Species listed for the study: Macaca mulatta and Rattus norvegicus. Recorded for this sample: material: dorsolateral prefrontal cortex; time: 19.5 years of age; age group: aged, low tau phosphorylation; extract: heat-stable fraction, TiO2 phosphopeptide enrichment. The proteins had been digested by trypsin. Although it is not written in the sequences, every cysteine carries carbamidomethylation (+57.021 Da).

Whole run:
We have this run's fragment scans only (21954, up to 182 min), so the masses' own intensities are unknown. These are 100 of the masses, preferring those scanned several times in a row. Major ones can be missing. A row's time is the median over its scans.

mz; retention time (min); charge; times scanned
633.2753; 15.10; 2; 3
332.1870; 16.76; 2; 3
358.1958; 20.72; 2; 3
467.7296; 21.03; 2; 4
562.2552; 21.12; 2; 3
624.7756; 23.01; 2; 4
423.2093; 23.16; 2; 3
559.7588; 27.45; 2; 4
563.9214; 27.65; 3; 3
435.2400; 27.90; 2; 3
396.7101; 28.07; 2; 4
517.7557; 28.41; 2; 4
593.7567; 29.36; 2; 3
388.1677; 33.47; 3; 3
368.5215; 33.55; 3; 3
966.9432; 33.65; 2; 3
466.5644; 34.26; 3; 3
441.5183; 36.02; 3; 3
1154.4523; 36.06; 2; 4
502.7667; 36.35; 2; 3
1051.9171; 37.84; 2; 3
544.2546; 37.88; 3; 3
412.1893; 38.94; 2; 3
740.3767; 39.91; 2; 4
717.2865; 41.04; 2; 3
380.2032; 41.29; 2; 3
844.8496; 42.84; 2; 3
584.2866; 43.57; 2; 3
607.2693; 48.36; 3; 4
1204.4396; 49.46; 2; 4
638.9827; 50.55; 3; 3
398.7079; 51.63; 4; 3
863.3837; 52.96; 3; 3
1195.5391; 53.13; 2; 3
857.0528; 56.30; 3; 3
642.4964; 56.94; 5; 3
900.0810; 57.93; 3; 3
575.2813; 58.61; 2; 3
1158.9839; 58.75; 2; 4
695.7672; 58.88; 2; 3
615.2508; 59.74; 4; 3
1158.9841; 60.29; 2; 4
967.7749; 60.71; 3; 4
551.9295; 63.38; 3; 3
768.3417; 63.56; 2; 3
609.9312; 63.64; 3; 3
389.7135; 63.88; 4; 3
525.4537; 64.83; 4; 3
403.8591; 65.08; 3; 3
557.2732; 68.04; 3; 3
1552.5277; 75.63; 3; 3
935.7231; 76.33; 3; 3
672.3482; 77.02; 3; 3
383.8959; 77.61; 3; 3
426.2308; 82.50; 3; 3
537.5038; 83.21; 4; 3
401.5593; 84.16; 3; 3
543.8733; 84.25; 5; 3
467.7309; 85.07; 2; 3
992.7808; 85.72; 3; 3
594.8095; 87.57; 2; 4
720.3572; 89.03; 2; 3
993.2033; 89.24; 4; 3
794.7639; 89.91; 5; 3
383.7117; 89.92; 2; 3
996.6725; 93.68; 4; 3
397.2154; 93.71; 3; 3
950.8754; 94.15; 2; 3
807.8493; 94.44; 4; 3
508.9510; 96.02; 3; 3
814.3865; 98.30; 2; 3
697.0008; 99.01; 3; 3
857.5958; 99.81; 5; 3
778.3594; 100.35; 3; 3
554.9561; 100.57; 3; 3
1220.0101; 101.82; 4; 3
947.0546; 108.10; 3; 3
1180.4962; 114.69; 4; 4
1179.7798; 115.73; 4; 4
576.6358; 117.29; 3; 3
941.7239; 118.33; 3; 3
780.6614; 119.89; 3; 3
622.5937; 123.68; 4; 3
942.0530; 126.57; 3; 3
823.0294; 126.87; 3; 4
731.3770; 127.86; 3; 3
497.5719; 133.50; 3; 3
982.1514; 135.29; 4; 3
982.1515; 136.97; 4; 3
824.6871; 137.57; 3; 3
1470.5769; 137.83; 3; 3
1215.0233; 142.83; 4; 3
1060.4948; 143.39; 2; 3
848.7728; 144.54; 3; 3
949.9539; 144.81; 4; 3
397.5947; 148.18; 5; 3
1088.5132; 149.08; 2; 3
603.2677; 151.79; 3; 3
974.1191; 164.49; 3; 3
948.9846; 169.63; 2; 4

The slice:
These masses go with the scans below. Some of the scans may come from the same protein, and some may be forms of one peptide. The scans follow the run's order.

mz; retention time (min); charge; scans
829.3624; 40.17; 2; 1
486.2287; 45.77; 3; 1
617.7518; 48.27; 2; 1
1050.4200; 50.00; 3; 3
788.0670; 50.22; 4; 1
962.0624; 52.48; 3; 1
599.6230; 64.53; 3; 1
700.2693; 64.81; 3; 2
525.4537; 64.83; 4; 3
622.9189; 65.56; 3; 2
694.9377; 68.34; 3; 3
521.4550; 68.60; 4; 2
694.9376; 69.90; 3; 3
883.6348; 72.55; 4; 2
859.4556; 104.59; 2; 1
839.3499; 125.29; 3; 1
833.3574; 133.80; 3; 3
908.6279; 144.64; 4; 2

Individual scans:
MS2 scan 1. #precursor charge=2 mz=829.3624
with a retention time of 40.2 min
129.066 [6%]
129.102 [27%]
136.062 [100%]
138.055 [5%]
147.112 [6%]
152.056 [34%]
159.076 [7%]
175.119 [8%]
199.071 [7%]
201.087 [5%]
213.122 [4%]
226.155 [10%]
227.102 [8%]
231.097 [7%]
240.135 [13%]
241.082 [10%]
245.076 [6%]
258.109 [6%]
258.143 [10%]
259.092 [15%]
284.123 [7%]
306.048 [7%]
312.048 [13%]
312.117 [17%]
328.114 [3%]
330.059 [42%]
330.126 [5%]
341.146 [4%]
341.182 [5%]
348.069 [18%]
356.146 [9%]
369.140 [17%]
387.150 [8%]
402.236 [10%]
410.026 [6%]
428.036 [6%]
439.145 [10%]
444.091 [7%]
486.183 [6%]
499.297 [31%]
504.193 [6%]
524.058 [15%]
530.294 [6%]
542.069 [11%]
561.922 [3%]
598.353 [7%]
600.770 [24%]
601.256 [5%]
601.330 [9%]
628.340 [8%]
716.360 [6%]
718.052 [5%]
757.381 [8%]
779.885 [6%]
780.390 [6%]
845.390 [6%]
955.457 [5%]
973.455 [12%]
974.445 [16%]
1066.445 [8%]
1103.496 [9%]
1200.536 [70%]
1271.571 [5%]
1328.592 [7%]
Candidate: EEAGAPEEEDAQGPTK [confident]
Labelled peaks:
y11	1200.536
y1-H2O	129.102
y11^2	600.770
b3-H2O	312.117
b4-H2O	369.140
y9	974.445
b2	259.092
b2-H2O	241.082
y4	402.236
y10	1103.496
internal PEE	356.146
y6	601.330
b4	387.150
y13	1328.592
a2	231.097
internal EAG	258.109
y1	147.112
y7	716.360
y8	845.390
y5	530.294
y12	1271.571
b3	330.126

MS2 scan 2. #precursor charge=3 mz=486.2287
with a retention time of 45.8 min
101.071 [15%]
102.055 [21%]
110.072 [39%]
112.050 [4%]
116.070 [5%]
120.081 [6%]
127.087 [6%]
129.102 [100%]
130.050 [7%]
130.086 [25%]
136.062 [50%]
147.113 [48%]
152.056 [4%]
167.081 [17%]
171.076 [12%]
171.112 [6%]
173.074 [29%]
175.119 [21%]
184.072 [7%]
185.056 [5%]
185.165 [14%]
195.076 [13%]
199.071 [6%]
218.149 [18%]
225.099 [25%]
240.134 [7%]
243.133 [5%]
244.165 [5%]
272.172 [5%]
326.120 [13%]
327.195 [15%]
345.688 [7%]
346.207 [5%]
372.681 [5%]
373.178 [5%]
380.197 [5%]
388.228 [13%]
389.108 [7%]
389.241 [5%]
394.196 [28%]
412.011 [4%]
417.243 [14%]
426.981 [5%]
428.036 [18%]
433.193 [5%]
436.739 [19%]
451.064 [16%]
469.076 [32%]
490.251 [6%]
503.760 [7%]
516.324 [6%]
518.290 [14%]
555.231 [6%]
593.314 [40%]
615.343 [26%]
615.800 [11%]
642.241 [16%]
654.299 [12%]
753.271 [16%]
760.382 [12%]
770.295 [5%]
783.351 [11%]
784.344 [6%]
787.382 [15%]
Candidate: KSHHANS(+79.97)PTAGAAK [confident]
Labelled peaks:
y1-H2O	129.102
y1	147.113
imm. H	110.072
y7	615.343
y1-NH3	130.086
y2	218.149
y5	417.243
y6	518.290
y13-H3PO4^2	615.800
y11-H3PO4^2	503.760
b4	490.251
b7-H3PO4^2	372.681
y4	346.207
internal SHHA	433.193

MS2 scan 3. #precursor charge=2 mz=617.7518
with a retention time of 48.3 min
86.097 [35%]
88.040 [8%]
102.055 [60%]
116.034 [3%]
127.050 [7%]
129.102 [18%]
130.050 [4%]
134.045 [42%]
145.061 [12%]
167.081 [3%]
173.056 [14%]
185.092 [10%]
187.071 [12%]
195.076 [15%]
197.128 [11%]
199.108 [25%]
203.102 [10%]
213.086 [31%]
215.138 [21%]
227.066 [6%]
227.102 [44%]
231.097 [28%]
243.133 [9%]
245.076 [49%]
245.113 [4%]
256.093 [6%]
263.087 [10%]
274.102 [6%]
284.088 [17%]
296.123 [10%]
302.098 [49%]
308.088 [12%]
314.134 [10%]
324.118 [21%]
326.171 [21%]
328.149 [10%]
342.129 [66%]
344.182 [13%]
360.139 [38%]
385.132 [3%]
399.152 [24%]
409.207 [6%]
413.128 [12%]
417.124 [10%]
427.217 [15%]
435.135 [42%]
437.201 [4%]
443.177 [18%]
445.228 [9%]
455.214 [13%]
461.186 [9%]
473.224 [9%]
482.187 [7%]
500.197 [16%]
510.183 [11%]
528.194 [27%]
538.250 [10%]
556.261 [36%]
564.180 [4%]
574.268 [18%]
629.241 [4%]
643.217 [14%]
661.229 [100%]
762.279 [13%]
Candidate: ETEITPEDGED [confident]
Labelled peaks:
y6	661.229
b3-H2O	342.129
a1	102.055
y2-H2O	245.076
y3-H2O	302.098
internal PE	227.102
y4	435.135
y1	134.045
b3	360.139
b5-H2O	556.261
imm. L/I	86.097
b2-H2O	213.086
b2	231.097
internal PEDGE	528.194
internal TP	199.108
internal PEDG	399.152
internal IT	215.138
internal TEI-H2O	326.171
b5	574.268
internal TPED	443.177
y6-H2O	643.217
internal DG	173.056
b4-H2O	455.214
internal TEI	344.182
y7	762.279
internal GE	187.071
internal DG-CO	145.061
internal IT-H2O	197.128
y2	263.087
a2	203.102
y4-H2O	417.124
internal TPE	328.149
internal EI	243.133
b4	473.224
a4	445.228
imm. D	88.040
y5	564.180
y1-H2O	116.034

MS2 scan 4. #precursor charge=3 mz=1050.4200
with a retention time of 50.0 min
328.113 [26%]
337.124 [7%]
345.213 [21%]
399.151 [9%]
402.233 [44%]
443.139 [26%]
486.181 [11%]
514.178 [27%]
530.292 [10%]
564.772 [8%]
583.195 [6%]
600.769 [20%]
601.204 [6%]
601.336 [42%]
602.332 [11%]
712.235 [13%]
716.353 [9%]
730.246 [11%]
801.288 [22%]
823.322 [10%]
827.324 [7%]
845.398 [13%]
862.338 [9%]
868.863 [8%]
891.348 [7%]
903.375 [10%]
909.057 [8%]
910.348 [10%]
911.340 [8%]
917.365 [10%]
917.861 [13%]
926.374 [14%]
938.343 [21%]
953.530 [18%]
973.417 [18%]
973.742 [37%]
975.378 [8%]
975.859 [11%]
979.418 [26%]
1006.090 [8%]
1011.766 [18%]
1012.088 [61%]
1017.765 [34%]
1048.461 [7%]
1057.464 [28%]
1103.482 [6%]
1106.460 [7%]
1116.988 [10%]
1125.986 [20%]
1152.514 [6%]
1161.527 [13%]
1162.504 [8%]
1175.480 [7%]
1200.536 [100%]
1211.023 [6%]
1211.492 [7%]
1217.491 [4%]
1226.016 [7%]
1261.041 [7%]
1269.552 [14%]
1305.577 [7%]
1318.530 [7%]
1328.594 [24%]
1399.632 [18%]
Candidate: DPDDASEAHGS(+79.97)SSREEAGAPEEEDAQGPTK [doubtful]; alternatively DPDDASEAHGSS(+79.97)SREEAGAPEEEDAQGPTK [doubtful]; alternatively DPDDASEAHGSSS(+79.97)REEAGAPEEEDAQGPTK [doubtful]
Positional isomers that this scan does not fully resolve.
Labelled peaks for the leading candidate:
y11	1200.536
y4	402.233
y6	601.336
precursor-H3PO4^3	1017.765
y21-H3PO4^2	1057.464
b5	514.178
b3	328.113
b4	443.139
y13	1328.594
b8	801.288
b9	938.343
y3	345.213
y22-H3PO4^2	1125.986
y11^2	600.769
y14	1399.632
b19-H3PO4^2	926.374
y25-H3PO4^2	1269.552
b7-H2O	712.235
y23-H3PO4^2	1161.527
y8	845.398
b7	730.246
a5	486.181
y5	530.292
a9	910.348
y7	716.353
internal PDDA	399.151
b17-H3PO4^2	862.338
b17^2	911.340
y21^2	1106.460
y24-H3PO4^2	1226.016
y25^2	1318.530
b6-H2O	583.195
b6	601.204
y10	1103.482

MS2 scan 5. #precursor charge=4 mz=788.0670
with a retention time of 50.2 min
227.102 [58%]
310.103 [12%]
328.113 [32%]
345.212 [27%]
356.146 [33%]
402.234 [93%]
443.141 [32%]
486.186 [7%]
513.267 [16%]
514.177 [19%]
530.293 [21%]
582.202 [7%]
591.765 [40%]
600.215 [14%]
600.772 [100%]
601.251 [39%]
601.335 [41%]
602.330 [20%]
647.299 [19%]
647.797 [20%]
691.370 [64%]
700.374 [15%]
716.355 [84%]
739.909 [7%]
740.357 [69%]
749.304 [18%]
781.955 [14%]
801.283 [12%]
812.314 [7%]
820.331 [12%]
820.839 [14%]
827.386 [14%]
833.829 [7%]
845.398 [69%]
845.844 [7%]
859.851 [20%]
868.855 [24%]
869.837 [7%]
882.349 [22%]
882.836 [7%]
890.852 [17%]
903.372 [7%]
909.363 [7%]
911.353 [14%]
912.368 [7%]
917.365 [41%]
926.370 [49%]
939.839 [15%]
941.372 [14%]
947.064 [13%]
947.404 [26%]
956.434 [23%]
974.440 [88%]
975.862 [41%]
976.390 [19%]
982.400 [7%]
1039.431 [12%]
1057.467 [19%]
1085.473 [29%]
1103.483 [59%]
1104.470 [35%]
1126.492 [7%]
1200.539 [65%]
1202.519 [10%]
Candidate: DPDDASEAHGS(+79.97)SSREEAGAPEEEDAQGPTK [doubtful]; alternatively DPDDASEAHGSS(+79.97)SREEAGAPEEEDAQGPTK [doubtful]; alternatively DPDDASEAHGSSS(+79.97)REEAGAPEEEDAQGPTK [doubtful]
Positional isomers that this scan does not fully resolve.
Labelled peaks for the leading candidate:
y11^2	600.772
y4	402.234
y9	974.440
y7	716.355
y8	845.398
y11	1200.539
y10	1103.483
internal PE	227.102
b19-H3PO4^2	926.370
y6	601.335
y11-H2O^2	591.765
internal PEE	356.146
b4	443.141
b3	328.113
y10-H2O	1085.473
y3	345.212
y9-H2O	956.434
y5	530.293
y21-H3PO4^2	1057.467
b5	514.177
b18-H3PO4^2	890.852
y5-NH3	513.267
b18^2	939.839
internal PEEED	600.215
y8-H2O	827.386
b3-H2O	310.103
b8	801.283
a5	486.186

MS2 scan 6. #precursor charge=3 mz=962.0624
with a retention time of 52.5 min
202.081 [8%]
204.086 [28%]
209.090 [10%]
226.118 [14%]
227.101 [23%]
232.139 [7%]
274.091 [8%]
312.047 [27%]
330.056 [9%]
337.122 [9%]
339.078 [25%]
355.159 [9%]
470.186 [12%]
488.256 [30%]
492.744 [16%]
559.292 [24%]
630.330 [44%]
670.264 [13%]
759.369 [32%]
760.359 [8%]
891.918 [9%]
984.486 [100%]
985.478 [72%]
Candidate: (+42.01)-TTESGSDSES(+79.97)KPDQEAEPQEAAGAQGR [doubtful]; alternatively (+42.01)-T(+79.97)TESGSDSESKPDQEAEPQEAAGAQGR [doubtful]; alternatively (+42.01)-TTESGSDS(+79.97)ESKPDQEAEPQEAAGAQGR [doubtful]; alternatively (+42.01)-TTESGS(+79.97)DSESKPDQEAEPQEAAGAQGR [doubtful]
Positional isomers that this scan does not fully resolve.
Labelled peaks for the leading candidate:
y10	984.486
y7	630.330
y8	759.369
y5	488.256
y6	559.292
b2-H2O	227.101
y10^2	492.744
internal PQ	226.118
internal PDQEAE	670.264
internal PDQE	470.186
internal EPQ	355.159
y2	232.139

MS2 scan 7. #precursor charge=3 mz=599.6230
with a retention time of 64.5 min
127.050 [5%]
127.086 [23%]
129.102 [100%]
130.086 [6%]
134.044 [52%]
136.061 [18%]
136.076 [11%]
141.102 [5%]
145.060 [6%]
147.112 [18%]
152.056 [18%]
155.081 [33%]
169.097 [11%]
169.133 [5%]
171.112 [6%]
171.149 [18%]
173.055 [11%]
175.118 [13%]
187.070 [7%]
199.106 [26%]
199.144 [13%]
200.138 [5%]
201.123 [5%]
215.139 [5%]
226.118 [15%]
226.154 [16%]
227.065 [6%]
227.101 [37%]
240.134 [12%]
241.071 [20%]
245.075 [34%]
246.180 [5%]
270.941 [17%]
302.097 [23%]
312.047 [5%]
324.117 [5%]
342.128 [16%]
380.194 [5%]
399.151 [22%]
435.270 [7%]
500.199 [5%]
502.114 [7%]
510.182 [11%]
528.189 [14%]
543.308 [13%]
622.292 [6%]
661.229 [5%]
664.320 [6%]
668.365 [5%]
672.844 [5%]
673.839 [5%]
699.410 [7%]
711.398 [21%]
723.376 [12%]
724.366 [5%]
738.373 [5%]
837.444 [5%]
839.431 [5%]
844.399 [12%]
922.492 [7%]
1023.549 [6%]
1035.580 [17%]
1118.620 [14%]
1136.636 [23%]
Against scan 3, this peptide measures about 562.36 Da heavier. Recurring here: scan 3's y1 and y6. Moved by the same mass: scan 3's b3 to 922.492 (b8 here), b4 to 1035.580 (b9 here), b5 to 1136.636 (b10 here).
Candidate: VVVHKETEITPEDGED [fairly confident]
Labelled peaks:
y1	134.044
y2-H2O	245.075
y3-H2O	302.097
b10	1136.636
internal PEDG	399.151
a2	171.149
b9	1035.580
internal PED	342.128
b10-H2O	1118.620
internal PEDGE	528.189
b2	199.144
b4	435.270
b8	922.492
y6	661.229
internal PED-H2O	324.117

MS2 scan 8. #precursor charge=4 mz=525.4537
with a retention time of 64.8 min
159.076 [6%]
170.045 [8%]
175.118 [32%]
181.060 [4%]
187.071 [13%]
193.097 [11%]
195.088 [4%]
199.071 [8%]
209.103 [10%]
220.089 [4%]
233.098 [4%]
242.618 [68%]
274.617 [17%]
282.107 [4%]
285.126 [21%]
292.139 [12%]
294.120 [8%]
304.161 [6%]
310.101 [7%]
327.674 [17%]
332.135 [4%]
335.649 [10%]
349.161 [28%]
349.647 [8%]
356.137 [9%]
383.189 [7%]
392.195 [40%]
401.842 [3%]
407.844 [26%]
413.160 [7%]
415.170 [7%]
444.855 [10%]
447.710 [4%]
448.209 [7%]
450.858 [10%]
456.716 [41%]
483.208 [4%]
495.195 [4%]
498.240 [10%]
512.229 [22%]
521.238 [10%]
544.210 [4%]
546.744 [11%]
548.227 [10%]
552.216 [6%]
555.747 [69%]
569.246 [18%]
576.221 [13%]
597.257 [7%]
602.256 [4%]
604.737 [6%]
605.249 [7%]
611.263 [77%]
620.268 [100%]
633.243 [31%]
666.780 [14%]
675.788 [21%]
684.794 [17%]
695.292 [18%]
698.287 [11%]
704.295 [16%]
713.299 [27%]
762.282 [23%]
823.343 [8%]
Candidate: M(+15.99)AHGYGEES(+79.97)EEERGHER [confident]
Labelled peaks:
y10-H3PO4^2	620.268
y9-H3PO4^2	555.747
y7^2	456.716
y6^2	392.195
y1	175.118
b6	633.243
b4-CH4SO	349.161
y12-H3PO4^2	713.299
b7	762.282
y8-H2O^2	512.229
b6-CH4SO	569.246
y11-H3PO4^2	684.794
y5^2	327.674
internal GE	187.071
b5	576.221
b3-CH4SO	292.139
b7-CH4SO	698.287
internal AH	209.103
y8^2	521.238
y4	498.240
a5	548.227
b3	356.137
y14-H3PO4^2	823.343
internal HGYG	415.170
y6-H2O^2	383.189
b4	413.160
a6	605.249
y2	304.161
internal GE-CO	159.076
y9^2	604.737
y7-H2O^2	447.710
internal HG	195.088

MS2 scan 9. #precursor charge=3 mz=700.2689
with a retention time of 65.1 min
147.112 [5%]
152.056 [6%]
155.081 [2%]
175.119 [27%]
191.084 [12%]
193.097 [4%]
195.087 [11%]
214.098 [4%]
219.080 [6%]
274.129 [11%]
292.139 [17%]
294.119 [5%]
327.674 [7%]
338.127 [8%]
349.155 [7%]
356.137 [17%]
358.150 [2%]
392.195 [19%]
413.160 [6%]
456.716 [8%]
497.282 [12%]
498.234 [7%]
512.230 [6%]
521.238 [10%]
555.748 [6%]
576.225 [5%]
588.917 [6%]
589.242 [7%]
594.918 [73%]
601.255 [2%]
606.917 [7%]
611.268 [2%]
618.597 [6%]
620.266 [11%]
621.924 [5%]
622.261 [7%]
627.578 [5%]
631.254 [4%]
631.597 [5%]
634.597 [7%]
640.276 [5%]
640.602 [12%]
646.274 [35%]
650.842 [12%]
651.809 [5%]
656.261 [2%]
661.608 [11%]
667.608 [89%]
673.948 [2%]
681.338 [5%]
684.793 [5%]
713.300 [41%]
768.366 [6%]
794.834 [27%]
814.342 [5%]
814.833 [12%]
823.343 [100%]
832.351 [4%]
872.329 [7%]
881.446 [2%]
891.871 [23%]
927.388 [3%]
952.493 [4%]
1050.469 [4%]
Same neutral mass as scan 8, at another charge and at about the same time. The peaks in common include scan 8's b3, b4, b5, y1, y5^2, y6^2, y7^2 and y8^2.
Candidate: M(+15.99)AHGYGEES(+79.97)EEERGHER [confident]
Labelled peaks:
y14-H3PO4^2	823.343
precursor-H3PO4^3	667.608
y12-H3PO4^2	713.300
y13-H3PO4^2	794.834
y1	175.119
y15-H3PO4^2	891.871
y6^2	392.195
b3-CH4SO	292.139
b3	356.137
a2	191.084
internal HG	195.087
y10-H3PO4^2	620.266
y8^2	521.238
y7^2	456.716
b3-H2O	338.127
y14^2	872.329
y5^2	327.674
y8-H2O^2	512.230
b2	219.080
y9-H3PO4^2	555.748
b4	413.160
y15^3	627.578
y11-H3PO4^2	684.793
b5	576.225
y16-H3PO4^2	927.388
internal HGY	358.150
b2-CH4SO	155.081

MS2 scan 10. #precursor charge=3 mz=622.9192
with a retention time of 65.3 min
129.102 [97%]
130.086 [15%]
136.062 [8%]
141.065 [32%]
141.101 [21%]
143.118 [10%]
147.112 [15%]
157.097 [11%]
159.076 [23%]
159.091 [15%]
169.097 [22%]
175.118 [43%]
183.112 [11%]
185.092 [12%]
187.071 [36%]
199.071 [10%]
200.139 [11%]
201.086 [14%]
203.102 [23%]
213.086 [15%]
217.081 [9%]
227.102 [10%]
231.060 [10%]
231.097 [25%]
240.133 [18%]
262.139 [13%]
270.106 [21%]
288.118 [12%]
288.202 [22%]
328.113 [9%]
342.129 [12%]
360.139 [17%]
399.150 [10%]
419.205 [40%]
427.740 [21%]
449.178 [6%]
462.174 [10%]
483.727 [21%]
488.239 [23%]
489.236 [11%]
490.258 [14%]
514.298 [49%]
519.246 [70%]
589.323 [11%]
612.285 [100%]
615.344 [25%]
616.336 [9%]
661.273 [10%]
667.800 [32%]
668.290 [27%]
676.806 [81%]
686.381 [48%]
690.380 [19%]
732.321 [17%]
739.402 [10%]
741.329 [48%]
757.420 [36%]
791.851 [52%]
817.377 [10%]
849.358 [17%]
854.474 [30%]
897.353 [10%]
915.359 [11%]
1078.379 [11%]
Candidate: ADTEEWAEGGGHS(+79.97)RER [confident]
Labelled peaks:
y11-H3PO4^2	612.285
y12-H3PO4^2	676.806
y10-H3PO4^2	519.246
y14-H3PO4^2	791.851
y13-H3PO4^2	741.329
y1	175.118
y8-H3PO4^2	419.205
b2	187.071
a2	159.076
y9-H3PO4^2	483.727
b3-H2O	270.106
y15-H3PO4^2	849.358
internal TEE	360.139
imm. W	159.091
internal TEE-H2O	342.129
b3	288.118
y11^2	661.273
b4-H2O	399.150

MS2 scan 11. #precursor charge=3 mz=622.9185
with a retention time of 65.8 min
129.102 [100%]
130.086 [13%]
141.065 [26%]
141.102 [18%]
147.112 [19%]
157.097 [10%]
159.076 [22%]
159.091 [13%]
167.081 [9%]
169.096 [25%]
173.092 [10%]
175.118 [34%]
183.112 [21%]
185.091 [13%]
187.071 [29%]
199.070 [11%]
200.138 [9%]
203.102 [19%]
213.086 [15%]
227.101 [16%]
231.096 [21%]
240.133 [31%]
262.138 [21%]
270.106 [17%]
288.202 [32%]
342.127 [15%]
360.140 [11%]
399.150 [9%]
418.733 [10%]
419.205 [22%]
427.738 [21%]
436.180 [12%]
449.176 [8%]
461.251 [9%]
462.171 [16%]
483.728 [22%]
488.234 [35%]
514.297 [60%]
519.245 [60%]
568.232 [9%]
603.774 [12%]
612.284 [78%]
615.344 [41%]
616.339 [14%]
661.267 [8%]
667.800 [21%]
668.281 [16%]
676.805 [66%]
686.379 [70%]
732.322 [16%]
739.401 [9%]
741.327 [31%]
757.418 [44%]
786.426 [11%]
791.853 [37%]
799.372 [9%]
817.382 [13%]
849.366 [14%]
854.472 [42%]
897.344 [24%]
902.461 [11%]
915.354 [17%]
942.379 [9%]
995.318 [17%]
The same precursor as scan 10. Shared peaks include scan 10's b2, y1 and y11^2.
Candidate: ADTEEWAEGGGHS(+79.97)RER [confident]
Labelled peaks:
y11-H3PO4^2	612.284
y12-H3PO4^2	676.805
y10-H3PO4^2	519.245
y14-H3PO4^2	791.853
y1	175.118
y13-H3PO4^2	741.327
b2	187.071
y9-H3PO4^2	483.728
y8-H3PO4^2	419.205
a2	159.076
b3-H2O	270.106
internal TEE-H2O	342.127
y15-H3PO4^2	849.366
imm. W	159.091
internal TEE	360.140
y10^2	568.232
b4-H2O	399.150
y11^2	661.267

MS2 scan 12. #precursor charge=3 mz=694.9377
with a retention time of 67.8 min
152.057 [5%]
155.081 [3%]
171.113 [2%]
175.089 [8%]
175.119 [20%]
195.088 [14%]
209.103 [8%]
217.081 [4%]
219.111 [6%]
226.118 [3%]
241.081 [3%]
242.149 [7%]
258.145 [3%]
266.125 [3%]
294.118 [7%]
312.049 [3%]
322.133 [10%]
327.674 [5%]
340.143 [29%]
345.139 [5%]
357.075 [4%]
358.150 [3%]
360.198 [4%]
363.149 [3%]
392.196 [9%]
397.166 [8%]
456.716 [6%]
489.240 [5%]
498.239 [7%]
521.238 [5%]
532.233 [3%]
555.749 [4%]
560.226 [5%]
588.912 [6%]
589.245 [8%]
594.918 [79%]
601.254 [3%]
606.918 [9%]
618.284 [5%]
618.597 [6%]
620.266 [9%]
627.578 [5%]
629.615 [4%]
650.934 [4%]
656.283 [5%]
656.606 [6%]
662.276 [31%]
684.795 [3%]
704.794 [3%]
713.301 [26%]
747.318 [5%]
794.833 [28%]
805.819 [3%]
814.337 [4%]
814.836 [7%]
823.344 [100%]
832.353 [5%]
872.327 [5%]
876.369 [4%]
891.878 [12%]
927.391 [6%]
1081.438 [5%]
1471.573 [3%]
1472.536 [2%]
Compared with scan 9, the neutral mass is about 15.99 Da lighter. Recurring here: that scan's y1, y5^2, y6^2, y7^2, y8^2, y14^2 and y15^3. Moved by the same mass: that scan's b3 to 340.143, b4 to 397.166, b5 to 560.226.
Candidate: MAHGYGEES(+79.97)EEERGHER [confident]
Labelled peaks:
y14-H3PO4^2	823.344
precursor-H3PO4^3	662.276
b3	340.143
y13-H3PO4^2	794.833
y12-H3PO4^2	713.301
y1	175.119
internal HG	195.088
y15-H3PO4^2	891.878
b3-H2O	322.133
y10-H3PO4^2	620.266
y6^2	392.196
b4	397.166
a2	175.089
internal AH	209.103
y4	498.239
y16-H3PO4^2	927.391
y7^2	456.716
b5	560.226
y8^2	521.238
y14^2	872.327
y5^2	327.674
y15^3	627.578
y9-H3PO4^2	555.749
a5	532.233
y11-H3PO4^2	684.795
internal HGY	358.150
internal AHG	266.125

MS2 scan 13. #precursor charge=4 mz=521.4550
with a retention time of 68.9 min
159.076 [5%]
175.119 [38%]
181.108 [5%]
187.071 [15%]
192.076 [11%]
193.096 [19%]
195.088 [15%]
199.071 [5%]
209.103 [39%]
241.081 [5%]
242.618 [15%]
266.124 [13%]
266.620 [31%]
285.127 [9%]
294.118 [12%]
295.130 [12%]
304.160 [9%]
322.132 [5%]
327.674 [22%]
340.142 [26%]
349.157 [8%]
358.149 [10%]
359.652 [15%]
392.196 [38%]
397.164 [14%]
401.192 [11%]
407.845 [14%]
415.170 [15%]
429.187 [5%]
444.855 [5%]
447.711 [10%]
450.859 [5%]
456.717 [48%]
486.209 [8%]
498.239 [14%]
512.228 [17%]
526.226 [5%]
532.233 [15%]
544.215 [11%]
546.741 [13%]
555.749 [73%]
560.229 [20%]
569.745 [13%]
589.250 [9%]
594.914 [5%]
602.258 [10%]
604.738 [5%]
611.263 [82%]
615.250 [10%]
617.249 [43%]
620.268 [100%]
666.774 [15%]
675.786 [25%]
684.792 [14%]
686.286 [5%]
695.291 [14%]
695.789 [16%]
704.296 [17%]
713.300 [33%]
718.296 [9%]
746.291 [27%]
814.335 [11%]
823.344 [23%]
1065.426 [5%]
Same neutral mass as scan 12, in a different charge state. Recurring here: that scan's b3, b4, b5, y1, y4, y5^2, y6^2 and y7^2.
Candidate: MAHGYGEES(+79.97)EEERGHER [confident]
Labelled peaks:
y10-H3PO4^2	620.268
y9-H3PO4^2	555.749
y7^2	456.717
b6	617.249
internal AH	209.103
y1	175.119
y6^2	392.196
y12-H3PO4^2	713.300
b7	746.291
b3	340.142
y14-H3PO4^2	823.344
y5^2	327.674
b5	560.229
y8-H2O^2	512.228
internal GE	187.071
a5	532.233
internal HGYG	415.170
internal HG	195.088
y4	498.239
y11-H3PO4^2	684.792
b4	397.164
internal AHG	266.124
internal HGY	358.149
y7-H2O^2	447.711
y2	304.160
a6	589.250
a7	718.296
internal AH-CO	181.108
b3-H2O	322.132
internal AHGY	429.187
y9^2	604.738
internal GE-CO	159.076

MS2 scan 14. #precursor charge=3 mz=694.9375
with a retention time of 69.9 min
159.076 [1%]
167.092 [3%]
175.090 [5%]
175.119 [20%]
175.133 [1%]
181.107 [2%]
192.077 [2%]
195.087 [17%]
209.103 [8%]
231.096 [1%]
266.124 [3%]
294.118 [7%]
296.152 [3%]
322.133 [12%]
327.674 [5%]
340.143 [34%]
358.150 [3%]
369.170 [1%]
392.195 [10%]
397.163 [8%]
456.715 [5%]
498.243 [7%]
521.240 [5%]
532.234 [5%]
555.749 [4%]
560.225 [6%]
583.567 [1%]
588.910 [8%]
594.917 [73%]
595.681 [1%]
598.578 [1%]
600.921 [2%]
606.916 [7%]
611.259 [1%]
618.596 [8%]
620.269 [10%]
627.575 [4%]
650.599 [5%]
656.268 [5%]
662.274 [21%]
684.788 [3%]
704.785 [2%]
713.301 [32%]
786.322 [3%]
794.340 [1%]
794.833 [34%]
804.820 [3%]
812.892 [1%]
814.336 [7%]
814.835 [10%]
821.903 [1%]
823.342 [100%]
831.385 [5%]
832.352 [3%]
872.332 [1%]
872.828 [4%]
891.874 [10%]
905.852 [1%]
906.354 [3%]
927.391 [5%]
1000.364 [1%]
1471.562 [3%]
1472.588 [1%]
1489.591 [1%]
The same neutral mass as scan 13, in a different charge state. Shared peaks include that scan's b3, b4, b5, y1, y4, y5^2, y6^2 and y7^2.
Candidate: MAHGYGEES(+79.97)EEERGHER [confident]
Labelled peaks:
y14-H3PO4^2	823.342
b3	340.143
y13-H3PO4^2	794.833
y12-H3PO4^2	713.301
precursor-H3PO4^3	662.274
y1	175.119
internal HG	195.087
b3-H2O	322.133
y15-H3PO4^2	891.874
y6^2	392.195
y10-H3PO4^2	620.269
internal AH	209.103
b4	397.163
y4	498.243
b5	560.225
y5^2	327.674
y8^2	521.240
a2	175.090
y16-H3PO4^2	927.391
a5	532.234
y7^2	456.715
y9-H3PO4^2	555.749
y15^3	627.575
internal HGY	358.150
internal AHG	266.124
internal HG-CO	167.092
y11-H3PO4^2	684.788
internal AH-CO	181.107
a4	369.170
b16-H3PO4^2	905.852
y14^2	872.332

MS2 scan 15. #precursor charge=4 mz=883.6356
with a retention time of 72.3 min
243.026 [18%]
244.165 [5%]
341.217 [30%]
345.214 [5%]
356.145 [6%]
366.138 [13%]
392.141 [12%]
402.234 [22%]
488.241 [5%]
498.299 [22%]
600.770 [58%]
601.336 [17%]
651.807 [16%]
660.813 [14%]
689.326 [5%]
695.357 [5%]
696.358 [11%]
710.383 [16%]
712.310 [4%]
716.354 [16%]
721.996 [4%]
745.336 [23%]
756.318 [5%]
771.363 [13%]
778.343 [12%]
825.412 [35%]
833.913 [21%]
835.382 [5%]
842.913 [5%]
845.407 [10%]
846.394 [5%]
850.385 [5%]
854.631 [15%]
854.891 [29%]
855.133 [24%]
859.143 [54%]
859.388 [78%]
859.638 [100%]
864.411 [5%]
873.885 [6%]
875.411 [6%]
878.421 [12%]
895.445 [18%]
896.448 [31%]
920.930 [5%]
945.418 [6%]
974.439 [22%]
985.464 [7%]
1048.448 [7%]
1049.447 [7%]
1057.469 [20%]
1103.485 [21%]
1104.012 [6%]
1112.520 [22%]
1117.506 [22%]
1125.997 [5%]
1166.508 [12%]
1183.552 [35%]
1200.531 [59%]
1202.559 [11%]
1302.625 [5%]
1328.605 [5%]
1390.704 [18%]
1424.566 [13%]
Candidate: LLRDPDDASEAHGSSS(+79.97)REEAGAPEEEDAQGPTK [tentative]; alternatively LLRDPDDASEAHGSS(+79.97)SREEAGAPEEEDAQGPTK [doubtful]; alternatively LLRDPDDASEAHGS(+79.97)SSREEAGAPEEEDAQGPTK [doubtful]
Positional isomers that this scan does not fully resolve.
Labelled peaks for the leading candidate:
precursor-H3PO4^4+2i	859.638
precursor-H3PO4^4+i	859.388
y11	1200.531
y11^2	600.770
precursor-H3PO4^4	859.143
b11	1183.552
b7	825.412
b8	896.448
b22-H3PO4^2	1117.506
y4	402.234
b10	1112.520
y9	974.439
b4	498.299
y10	1103.485
y21-H3PO4^2	1057.469
y6	601.336
b6	710.383
b12-H2O^2	651.807
y7	716.354
b12^2	660.813
b22^2	1166.508
b8-H2O	878.421
y8	845.407
internal PEE	356.145
y15-NH3^2	756.318
y22-H3PO4^2	1125.997
b13^2	689.326
y13	1328.605
b12-H2O	1302.625
y3	345.214

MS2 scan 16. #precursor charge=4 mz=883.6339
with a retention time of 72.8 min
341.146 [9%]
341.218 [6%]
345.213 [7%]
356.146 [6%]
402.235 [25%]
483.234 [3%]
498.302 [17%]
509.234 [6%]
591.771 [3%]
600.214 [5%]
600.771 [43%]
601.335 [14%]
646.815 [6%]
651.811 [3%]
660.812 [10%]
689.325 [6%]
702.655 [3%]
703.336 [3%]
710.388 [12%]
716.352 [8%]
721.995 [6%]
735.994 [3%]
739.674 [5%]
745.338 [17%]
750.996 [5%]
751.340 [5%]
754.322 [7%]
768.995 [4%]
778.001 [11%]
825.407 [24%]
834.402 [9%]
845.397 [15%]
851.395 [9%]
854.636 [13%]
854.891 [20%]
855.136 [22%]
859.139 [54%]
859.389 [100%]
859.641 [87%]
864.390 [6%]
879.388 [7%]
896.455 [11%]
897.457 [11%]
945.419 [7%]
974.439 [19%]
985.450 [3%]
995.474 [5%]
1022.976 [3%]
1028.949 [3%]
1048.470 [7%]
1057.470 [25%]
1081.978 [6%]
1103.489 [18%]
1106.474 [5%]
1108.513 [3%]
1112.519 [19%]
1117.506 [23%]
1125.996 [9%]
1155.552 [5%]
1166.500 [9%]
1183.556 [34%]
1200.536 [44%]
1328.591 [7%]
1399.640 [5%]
Candidate: LLRDPDDASEAHGSSS(+79.97)REEAGAPEEEDAQGPTK [tentative]; alternatively LLRDPDDASEAHGSS(+79.97)SREEAGAPEEEDAQGPTK [doubtful]; alternatively LLRDPDDASEAHGS(+79.97)SSREEAGAPEEEDAQGPTK [doubtful]
Positional isomers that this scan does not fully resolve.
Labelled peaks for the leading candidate:
precursor-H3PO4^4+i	859.389
precursor-H3PO4^4+2i	859.641
precursor-H3PO4^4	859.139
y11	1200.536
y11^2	600.771
b11	1183.556
y21-H3PO4^2	1057.470
y4	402.235
b7	825.407
b22-H3PO4^2	1117.506
y9	974.439
b10	1112.519
y10	1103.489
b4	498.302
y8	845.397
y6	601.335
b6	710.388
b8+i	897.457
b22^3	778.001
b8	896.455
b12^2	660.812
b22^2	1166.500
y22-H3PO4^2	1125.996
y7	716.352
y3	345.213
precursor-NH3^4	879.388
b21^3	754.322
y13	1328.591
internal PEE	356.146
b13^2	689.325
b21-H3PO4^2	1081.978
internal PEEED	600.214
y21^2	1106.474
y14	1399.640
b9-H2O^2	483.234
y19-H3PO4^2	985.450
y11-H2O^2	591.771
b12-H2O^2	651.811
y20-H3PO4^2	1028.949

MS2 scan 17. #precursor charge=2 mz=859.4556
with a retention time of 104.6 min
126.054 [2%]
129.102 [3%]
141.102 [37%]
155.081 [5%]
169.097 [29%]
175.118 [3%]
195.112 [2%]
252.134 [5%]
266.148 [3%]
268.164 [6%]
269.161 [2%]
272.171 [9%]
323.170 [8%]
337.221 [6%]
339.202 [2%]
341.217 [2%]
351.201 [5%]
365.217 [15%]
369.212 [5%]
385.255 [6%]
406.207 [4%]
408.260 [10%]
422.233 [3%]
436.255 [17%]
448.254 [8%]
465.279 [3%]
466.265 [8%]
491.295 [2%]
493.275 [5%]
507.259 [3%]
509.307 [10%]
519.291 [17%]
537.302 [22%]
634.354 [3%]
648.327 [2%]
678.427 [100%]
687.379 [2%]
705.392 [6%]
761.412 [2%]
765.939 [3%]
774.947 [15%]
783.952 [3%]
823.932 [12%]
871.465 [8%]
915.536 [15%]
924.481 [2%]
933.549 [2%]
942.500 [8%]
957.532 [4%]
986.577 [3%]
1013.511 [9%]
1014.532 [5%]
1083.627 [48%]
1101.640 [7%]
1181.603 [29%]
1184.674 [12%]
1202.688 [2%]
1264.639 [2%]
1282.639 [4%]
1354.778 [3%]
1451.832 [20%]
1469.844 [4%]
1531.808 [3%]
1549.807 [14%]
Candidate: APPGLTPAPAS(+79.97)PPVLPR [confident]
Labelled peaks:
y6	678.427
y11-H3PO4	1083.627
a2	141.102
b2	169.097
y11	1181.603
b6	537.302
y15-H3PO4	1451.832
b5	436.255
b6-H2O	519.291
y16-H3PO4^2	774.947
internal PPGL	365.217
y9-H3PO4	915.536
y15	1549.807
y12-H3PO4	1184.674
y16^2	823.932
a6	509.307
a5	408.260
y9	1013.511
y2	272.171
b11-H3PO4	942.500
b4	323.170
internal PPGLT	466.265
b8	705.392
internal PGL	268.164
y3	385.255
internal PPG	252.134
internal PG	155.081
internal PGLT	369.212
y12	1282.639
y9^2	507.259
y1	175.118
y14-H3PO4	1354.778
y15-H2O	1531.808
b7	634.354
b3	266.148
y10-H3PO4	986.577
y12-H2O	1264.639
b8-H2O	687.379
internal PP	195.112

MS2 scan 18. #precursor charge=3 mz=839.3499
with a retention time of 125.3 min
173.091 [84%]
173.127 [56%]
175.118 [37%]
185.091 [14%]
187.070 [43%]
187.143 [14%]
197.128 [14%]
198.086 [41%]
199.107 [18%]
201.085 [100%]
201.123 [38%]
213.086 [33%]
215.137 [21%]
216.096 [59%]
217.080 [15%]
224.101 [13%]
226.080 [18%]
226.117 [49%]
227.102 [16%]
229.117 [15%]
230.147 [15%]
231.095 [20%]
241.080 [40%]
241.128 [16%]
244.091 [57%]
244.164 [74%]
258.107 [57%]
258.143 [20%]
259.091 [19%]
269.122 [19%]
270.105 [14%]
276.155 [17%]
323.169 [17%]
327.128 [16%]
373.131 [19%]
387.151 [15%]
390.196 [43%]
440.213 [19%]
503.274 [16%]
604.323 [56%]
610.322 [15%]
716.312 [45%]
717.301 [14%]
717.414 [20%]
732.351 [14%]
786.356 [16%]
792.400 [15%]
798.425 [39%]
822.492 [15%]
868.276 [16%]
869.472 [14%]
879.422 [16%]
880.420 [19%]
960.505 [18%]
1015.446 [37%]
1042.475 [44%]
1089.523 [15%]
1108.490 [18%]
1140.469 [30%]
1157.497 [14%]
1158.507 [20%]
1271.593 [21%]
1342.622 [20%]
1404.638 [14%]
Candidate: DNM(+15.99)DDNFLEGEEENELTLNEK as its M+2 isotope [leaning]; alternatively DN(+0.98)M(+15.99)DDNFLEGEEENELTLNEK as its M+1 isotope [doubtful]; alternatively DNM(+15.99)DDN(+0.98)FLEGEEENELTLNEK as its M+1 isotope [doubtful]
The extra dalton could be deamidation or an isotope peak.
Labelled peaks for the leading candidate:
y5	604.323
y3	390.196
y2-H2O	258.143
y6	717.414
y8	960.505
y2	276.155
b7	868.276
y4	503.274
y9	1089.523
y12	1404.638

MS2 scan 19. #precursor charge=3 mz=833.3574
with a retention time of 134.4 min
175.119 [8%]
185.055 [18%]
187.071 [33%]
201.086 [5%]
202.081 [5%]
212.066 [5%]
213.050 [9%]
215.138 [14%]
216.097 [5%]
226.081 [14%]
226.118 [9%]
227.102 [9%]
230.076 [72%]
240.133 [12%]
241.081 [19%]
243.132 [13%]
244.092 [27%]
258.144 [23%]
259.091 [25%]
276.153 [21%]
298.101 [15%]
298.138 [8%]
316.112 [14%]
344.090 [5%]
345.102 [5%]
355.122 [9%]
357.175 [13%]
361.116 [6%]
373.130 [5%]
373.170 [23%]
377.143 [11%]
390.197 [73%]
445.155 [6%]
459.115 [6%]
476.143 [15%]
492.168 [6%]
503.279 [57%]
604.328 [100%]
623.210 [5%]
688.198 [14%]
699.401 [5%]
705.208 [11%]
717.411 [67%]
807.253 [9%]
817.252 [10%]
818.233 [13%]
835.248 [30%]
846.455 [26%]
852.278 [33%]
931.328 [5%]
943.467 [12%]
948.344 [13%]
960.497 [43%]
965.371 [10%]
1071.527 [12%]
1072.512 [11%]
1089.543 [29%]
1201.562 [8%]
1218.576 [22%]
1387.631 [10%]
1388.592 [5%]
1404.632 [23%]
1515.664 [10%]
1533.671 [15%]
Candidate: DNMDDNFLEGEEENELTLNEK [confident]
Labelled peaks:
y5	604.328
y3	390.197
b2	230.076
y6	717.411
y4	503.279
y8	960.497
b7	852.278
internal EG	187.071
b7-NH3	835.248
y9	1089.543
internal EN	244.092
y7	846.455
internal EE	259.091
y3-NH3	373.170
y2-H2O	258.144
y12	1404.632
y10	1218.576
y2	276.153
internal EE-H2O	241.081
internal EGE-H2O	298.101
y13	1533.671
b4	476.143
internal LT	215.138
internal EN-H2O	226.081
internal EGE	316.112
b8-NH3	948.344
internal LE	243.132
internal NEL	357.175
y9-H2O	1071.527
y8-NH3	943.467
internal DNF	377.143
y9-NH3	1072.512
b6	705.208
y12-NH3	1387.631
y13-H2O	1515.664
b8	965.371
b2-NH3	213.050
y10-NH3	1201.562
b3	361.116
internal DDNF	492.168
b4-NH3	459.115
internal EGEE	445.155
internal DDN	345.102
y6-H2O	699.401
internal EN-CO	216.097
b3-NH3	344.090
a2	202.081
b2-H2O	212.066

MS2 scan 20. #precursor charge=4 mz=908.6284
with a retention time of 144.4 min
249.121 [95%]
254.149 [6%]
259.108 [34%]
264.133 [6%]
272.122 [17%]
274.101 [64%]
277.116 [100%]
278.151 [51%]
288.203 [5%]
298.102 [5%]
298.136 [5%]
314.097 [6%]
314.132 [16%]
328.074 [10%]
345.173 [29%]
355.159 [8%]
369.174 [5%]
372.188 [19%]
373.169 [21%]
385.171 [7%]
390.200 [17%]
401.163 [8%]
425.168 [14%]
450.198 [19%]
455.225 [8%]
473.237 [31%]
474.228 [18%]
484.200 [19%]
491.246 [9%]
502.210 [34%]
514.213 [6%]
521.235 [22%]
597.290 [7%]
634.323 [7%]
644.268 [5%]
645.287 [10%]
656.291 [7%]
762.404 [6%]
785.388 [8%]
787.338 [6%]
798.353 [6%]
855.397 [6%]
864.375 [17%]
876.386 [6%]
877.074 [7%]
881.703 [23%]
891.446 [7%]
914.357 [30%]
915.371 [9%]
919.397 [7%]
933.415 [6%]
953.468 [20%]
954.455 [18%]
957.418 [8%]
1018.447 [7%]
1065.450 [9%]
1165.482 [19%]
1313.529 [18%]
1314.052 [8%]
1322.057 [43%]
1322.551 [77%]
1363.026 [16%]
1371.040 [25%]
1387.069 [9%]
Candidate: EFITGDVEPTDAESEWHS(+79.97)ENEEEEKLAGDMK [fairly confident]
Labelled peaks:
b2	277.116
a2	249.121
y23-H3PO4^2+i	1322.551
internal TGD	274.101
y2	278.151
y23-H3PO4^2	1322.057
b2-H2O	259.108
b4-H2O	473.237
y23^3	914.357
y5	521.235
internal TGDV	373.169
y20-H3PO4^2	1165.482
y4	450.198
b3-H2O	372.188
b3	390.200
y15-H3PO4^2	864.375
internal GDV	272.122
internal PTD	314.132
b6-H2O	645.287
b4	491.246
y18-H3PO4^2	1065.450
internal GDVE	401.163
y16-H3PO4^2	957.418
y8	891.446
y6	634.323
internal PTDA	385.171
internal PTDAE	514.213
y7	762.404

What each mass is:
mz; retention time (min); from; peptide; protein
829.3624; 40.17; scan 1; EEAGAPEEEDAQGPTK; CHGB
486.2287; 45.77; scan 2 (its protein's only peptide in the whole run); KSHHANS(+79.97)PTAGAAK; Mapre2 (rests on one peptide)
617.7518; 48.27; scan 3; ETEITPEDGED; 4.1B (A0A8J8YRG2)
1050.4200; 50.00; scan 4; DPDDASEAHGS(+79.97)SSREEAGAPEEEDAQGPTK (site uncertain); CHGB
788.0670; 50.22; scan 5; DPDDASEAHGS(+79.97)SSREEAGAPEEEDAQGPTK (site uncertain); CHGB
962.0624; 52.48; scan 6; (+42.01)-TTESGSDSES(+79.97)KPDQEAEPQEAAGAQGR (only a guess); 4.1B (A0A8J8YRG2), if the peptide is right
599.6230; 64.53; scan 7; VVVHKETEITPEDGED; 4.1B (A0A8J8YRG2)
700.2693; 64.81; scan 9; M(+15.99)AHGYGEES(+79.97)EEERGHER; CHGB
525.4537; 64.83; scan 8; M(+15.99)AHGYGEES(+79.97)EEERGHER; CHGB
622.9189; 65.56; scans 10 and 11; ADTEEWAEGGGHS(+79.97)RER; CHGB
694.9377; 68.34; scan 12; MAHGYGEES(+79.97)EEERGHER; CHGB
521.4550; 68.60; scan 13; MAHGYGEES(+79.97)EEERGHER; CHGB
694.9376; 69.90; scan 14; MAHGYGEES(+79.97)EEERGHER; CHGB
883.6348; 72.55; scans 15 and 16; LLRDPDDASEAHGSSS(+79.97)REEAGAPEEEDAQGPTK (site uncertain); CHGB
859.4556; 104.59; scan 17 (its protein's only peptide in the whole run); APPGLTPAPAS(+79.97)PPVLPR; AJM1 (rests on one peptide)
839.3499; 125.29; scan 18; DNM(+15.99)DDNFLEGEEENELTLNEK as its M+2 isotope (uncertain); CHGB
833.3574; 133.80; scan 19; DNMDDNFLEGEEENELTLNEK; CHGB
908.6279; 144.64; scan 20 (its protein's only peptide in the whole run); EFITGDVEPTDAESEWHS(+79.97)ENEEEEKLAGDMK; NAP1L4 (rests on one peptide)

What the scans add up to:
- Scans 1, 4, 5, 8, 9, 10, 11, 12, 13, 14, 15, 16, 18 and 19: 6 peptides of Secretogranin-1 (CHGB, A0A5F8A667). These scans cover residues 138-186, 450-466 and 593-613 of its 730 residues.
- Scans 3 and 7: 2 peptides of 4.1B (EGK_09544, A0A8J8YRG2). These scans cover residues 1072-1087 of its 1087 residues. Scan 6 may belong here too.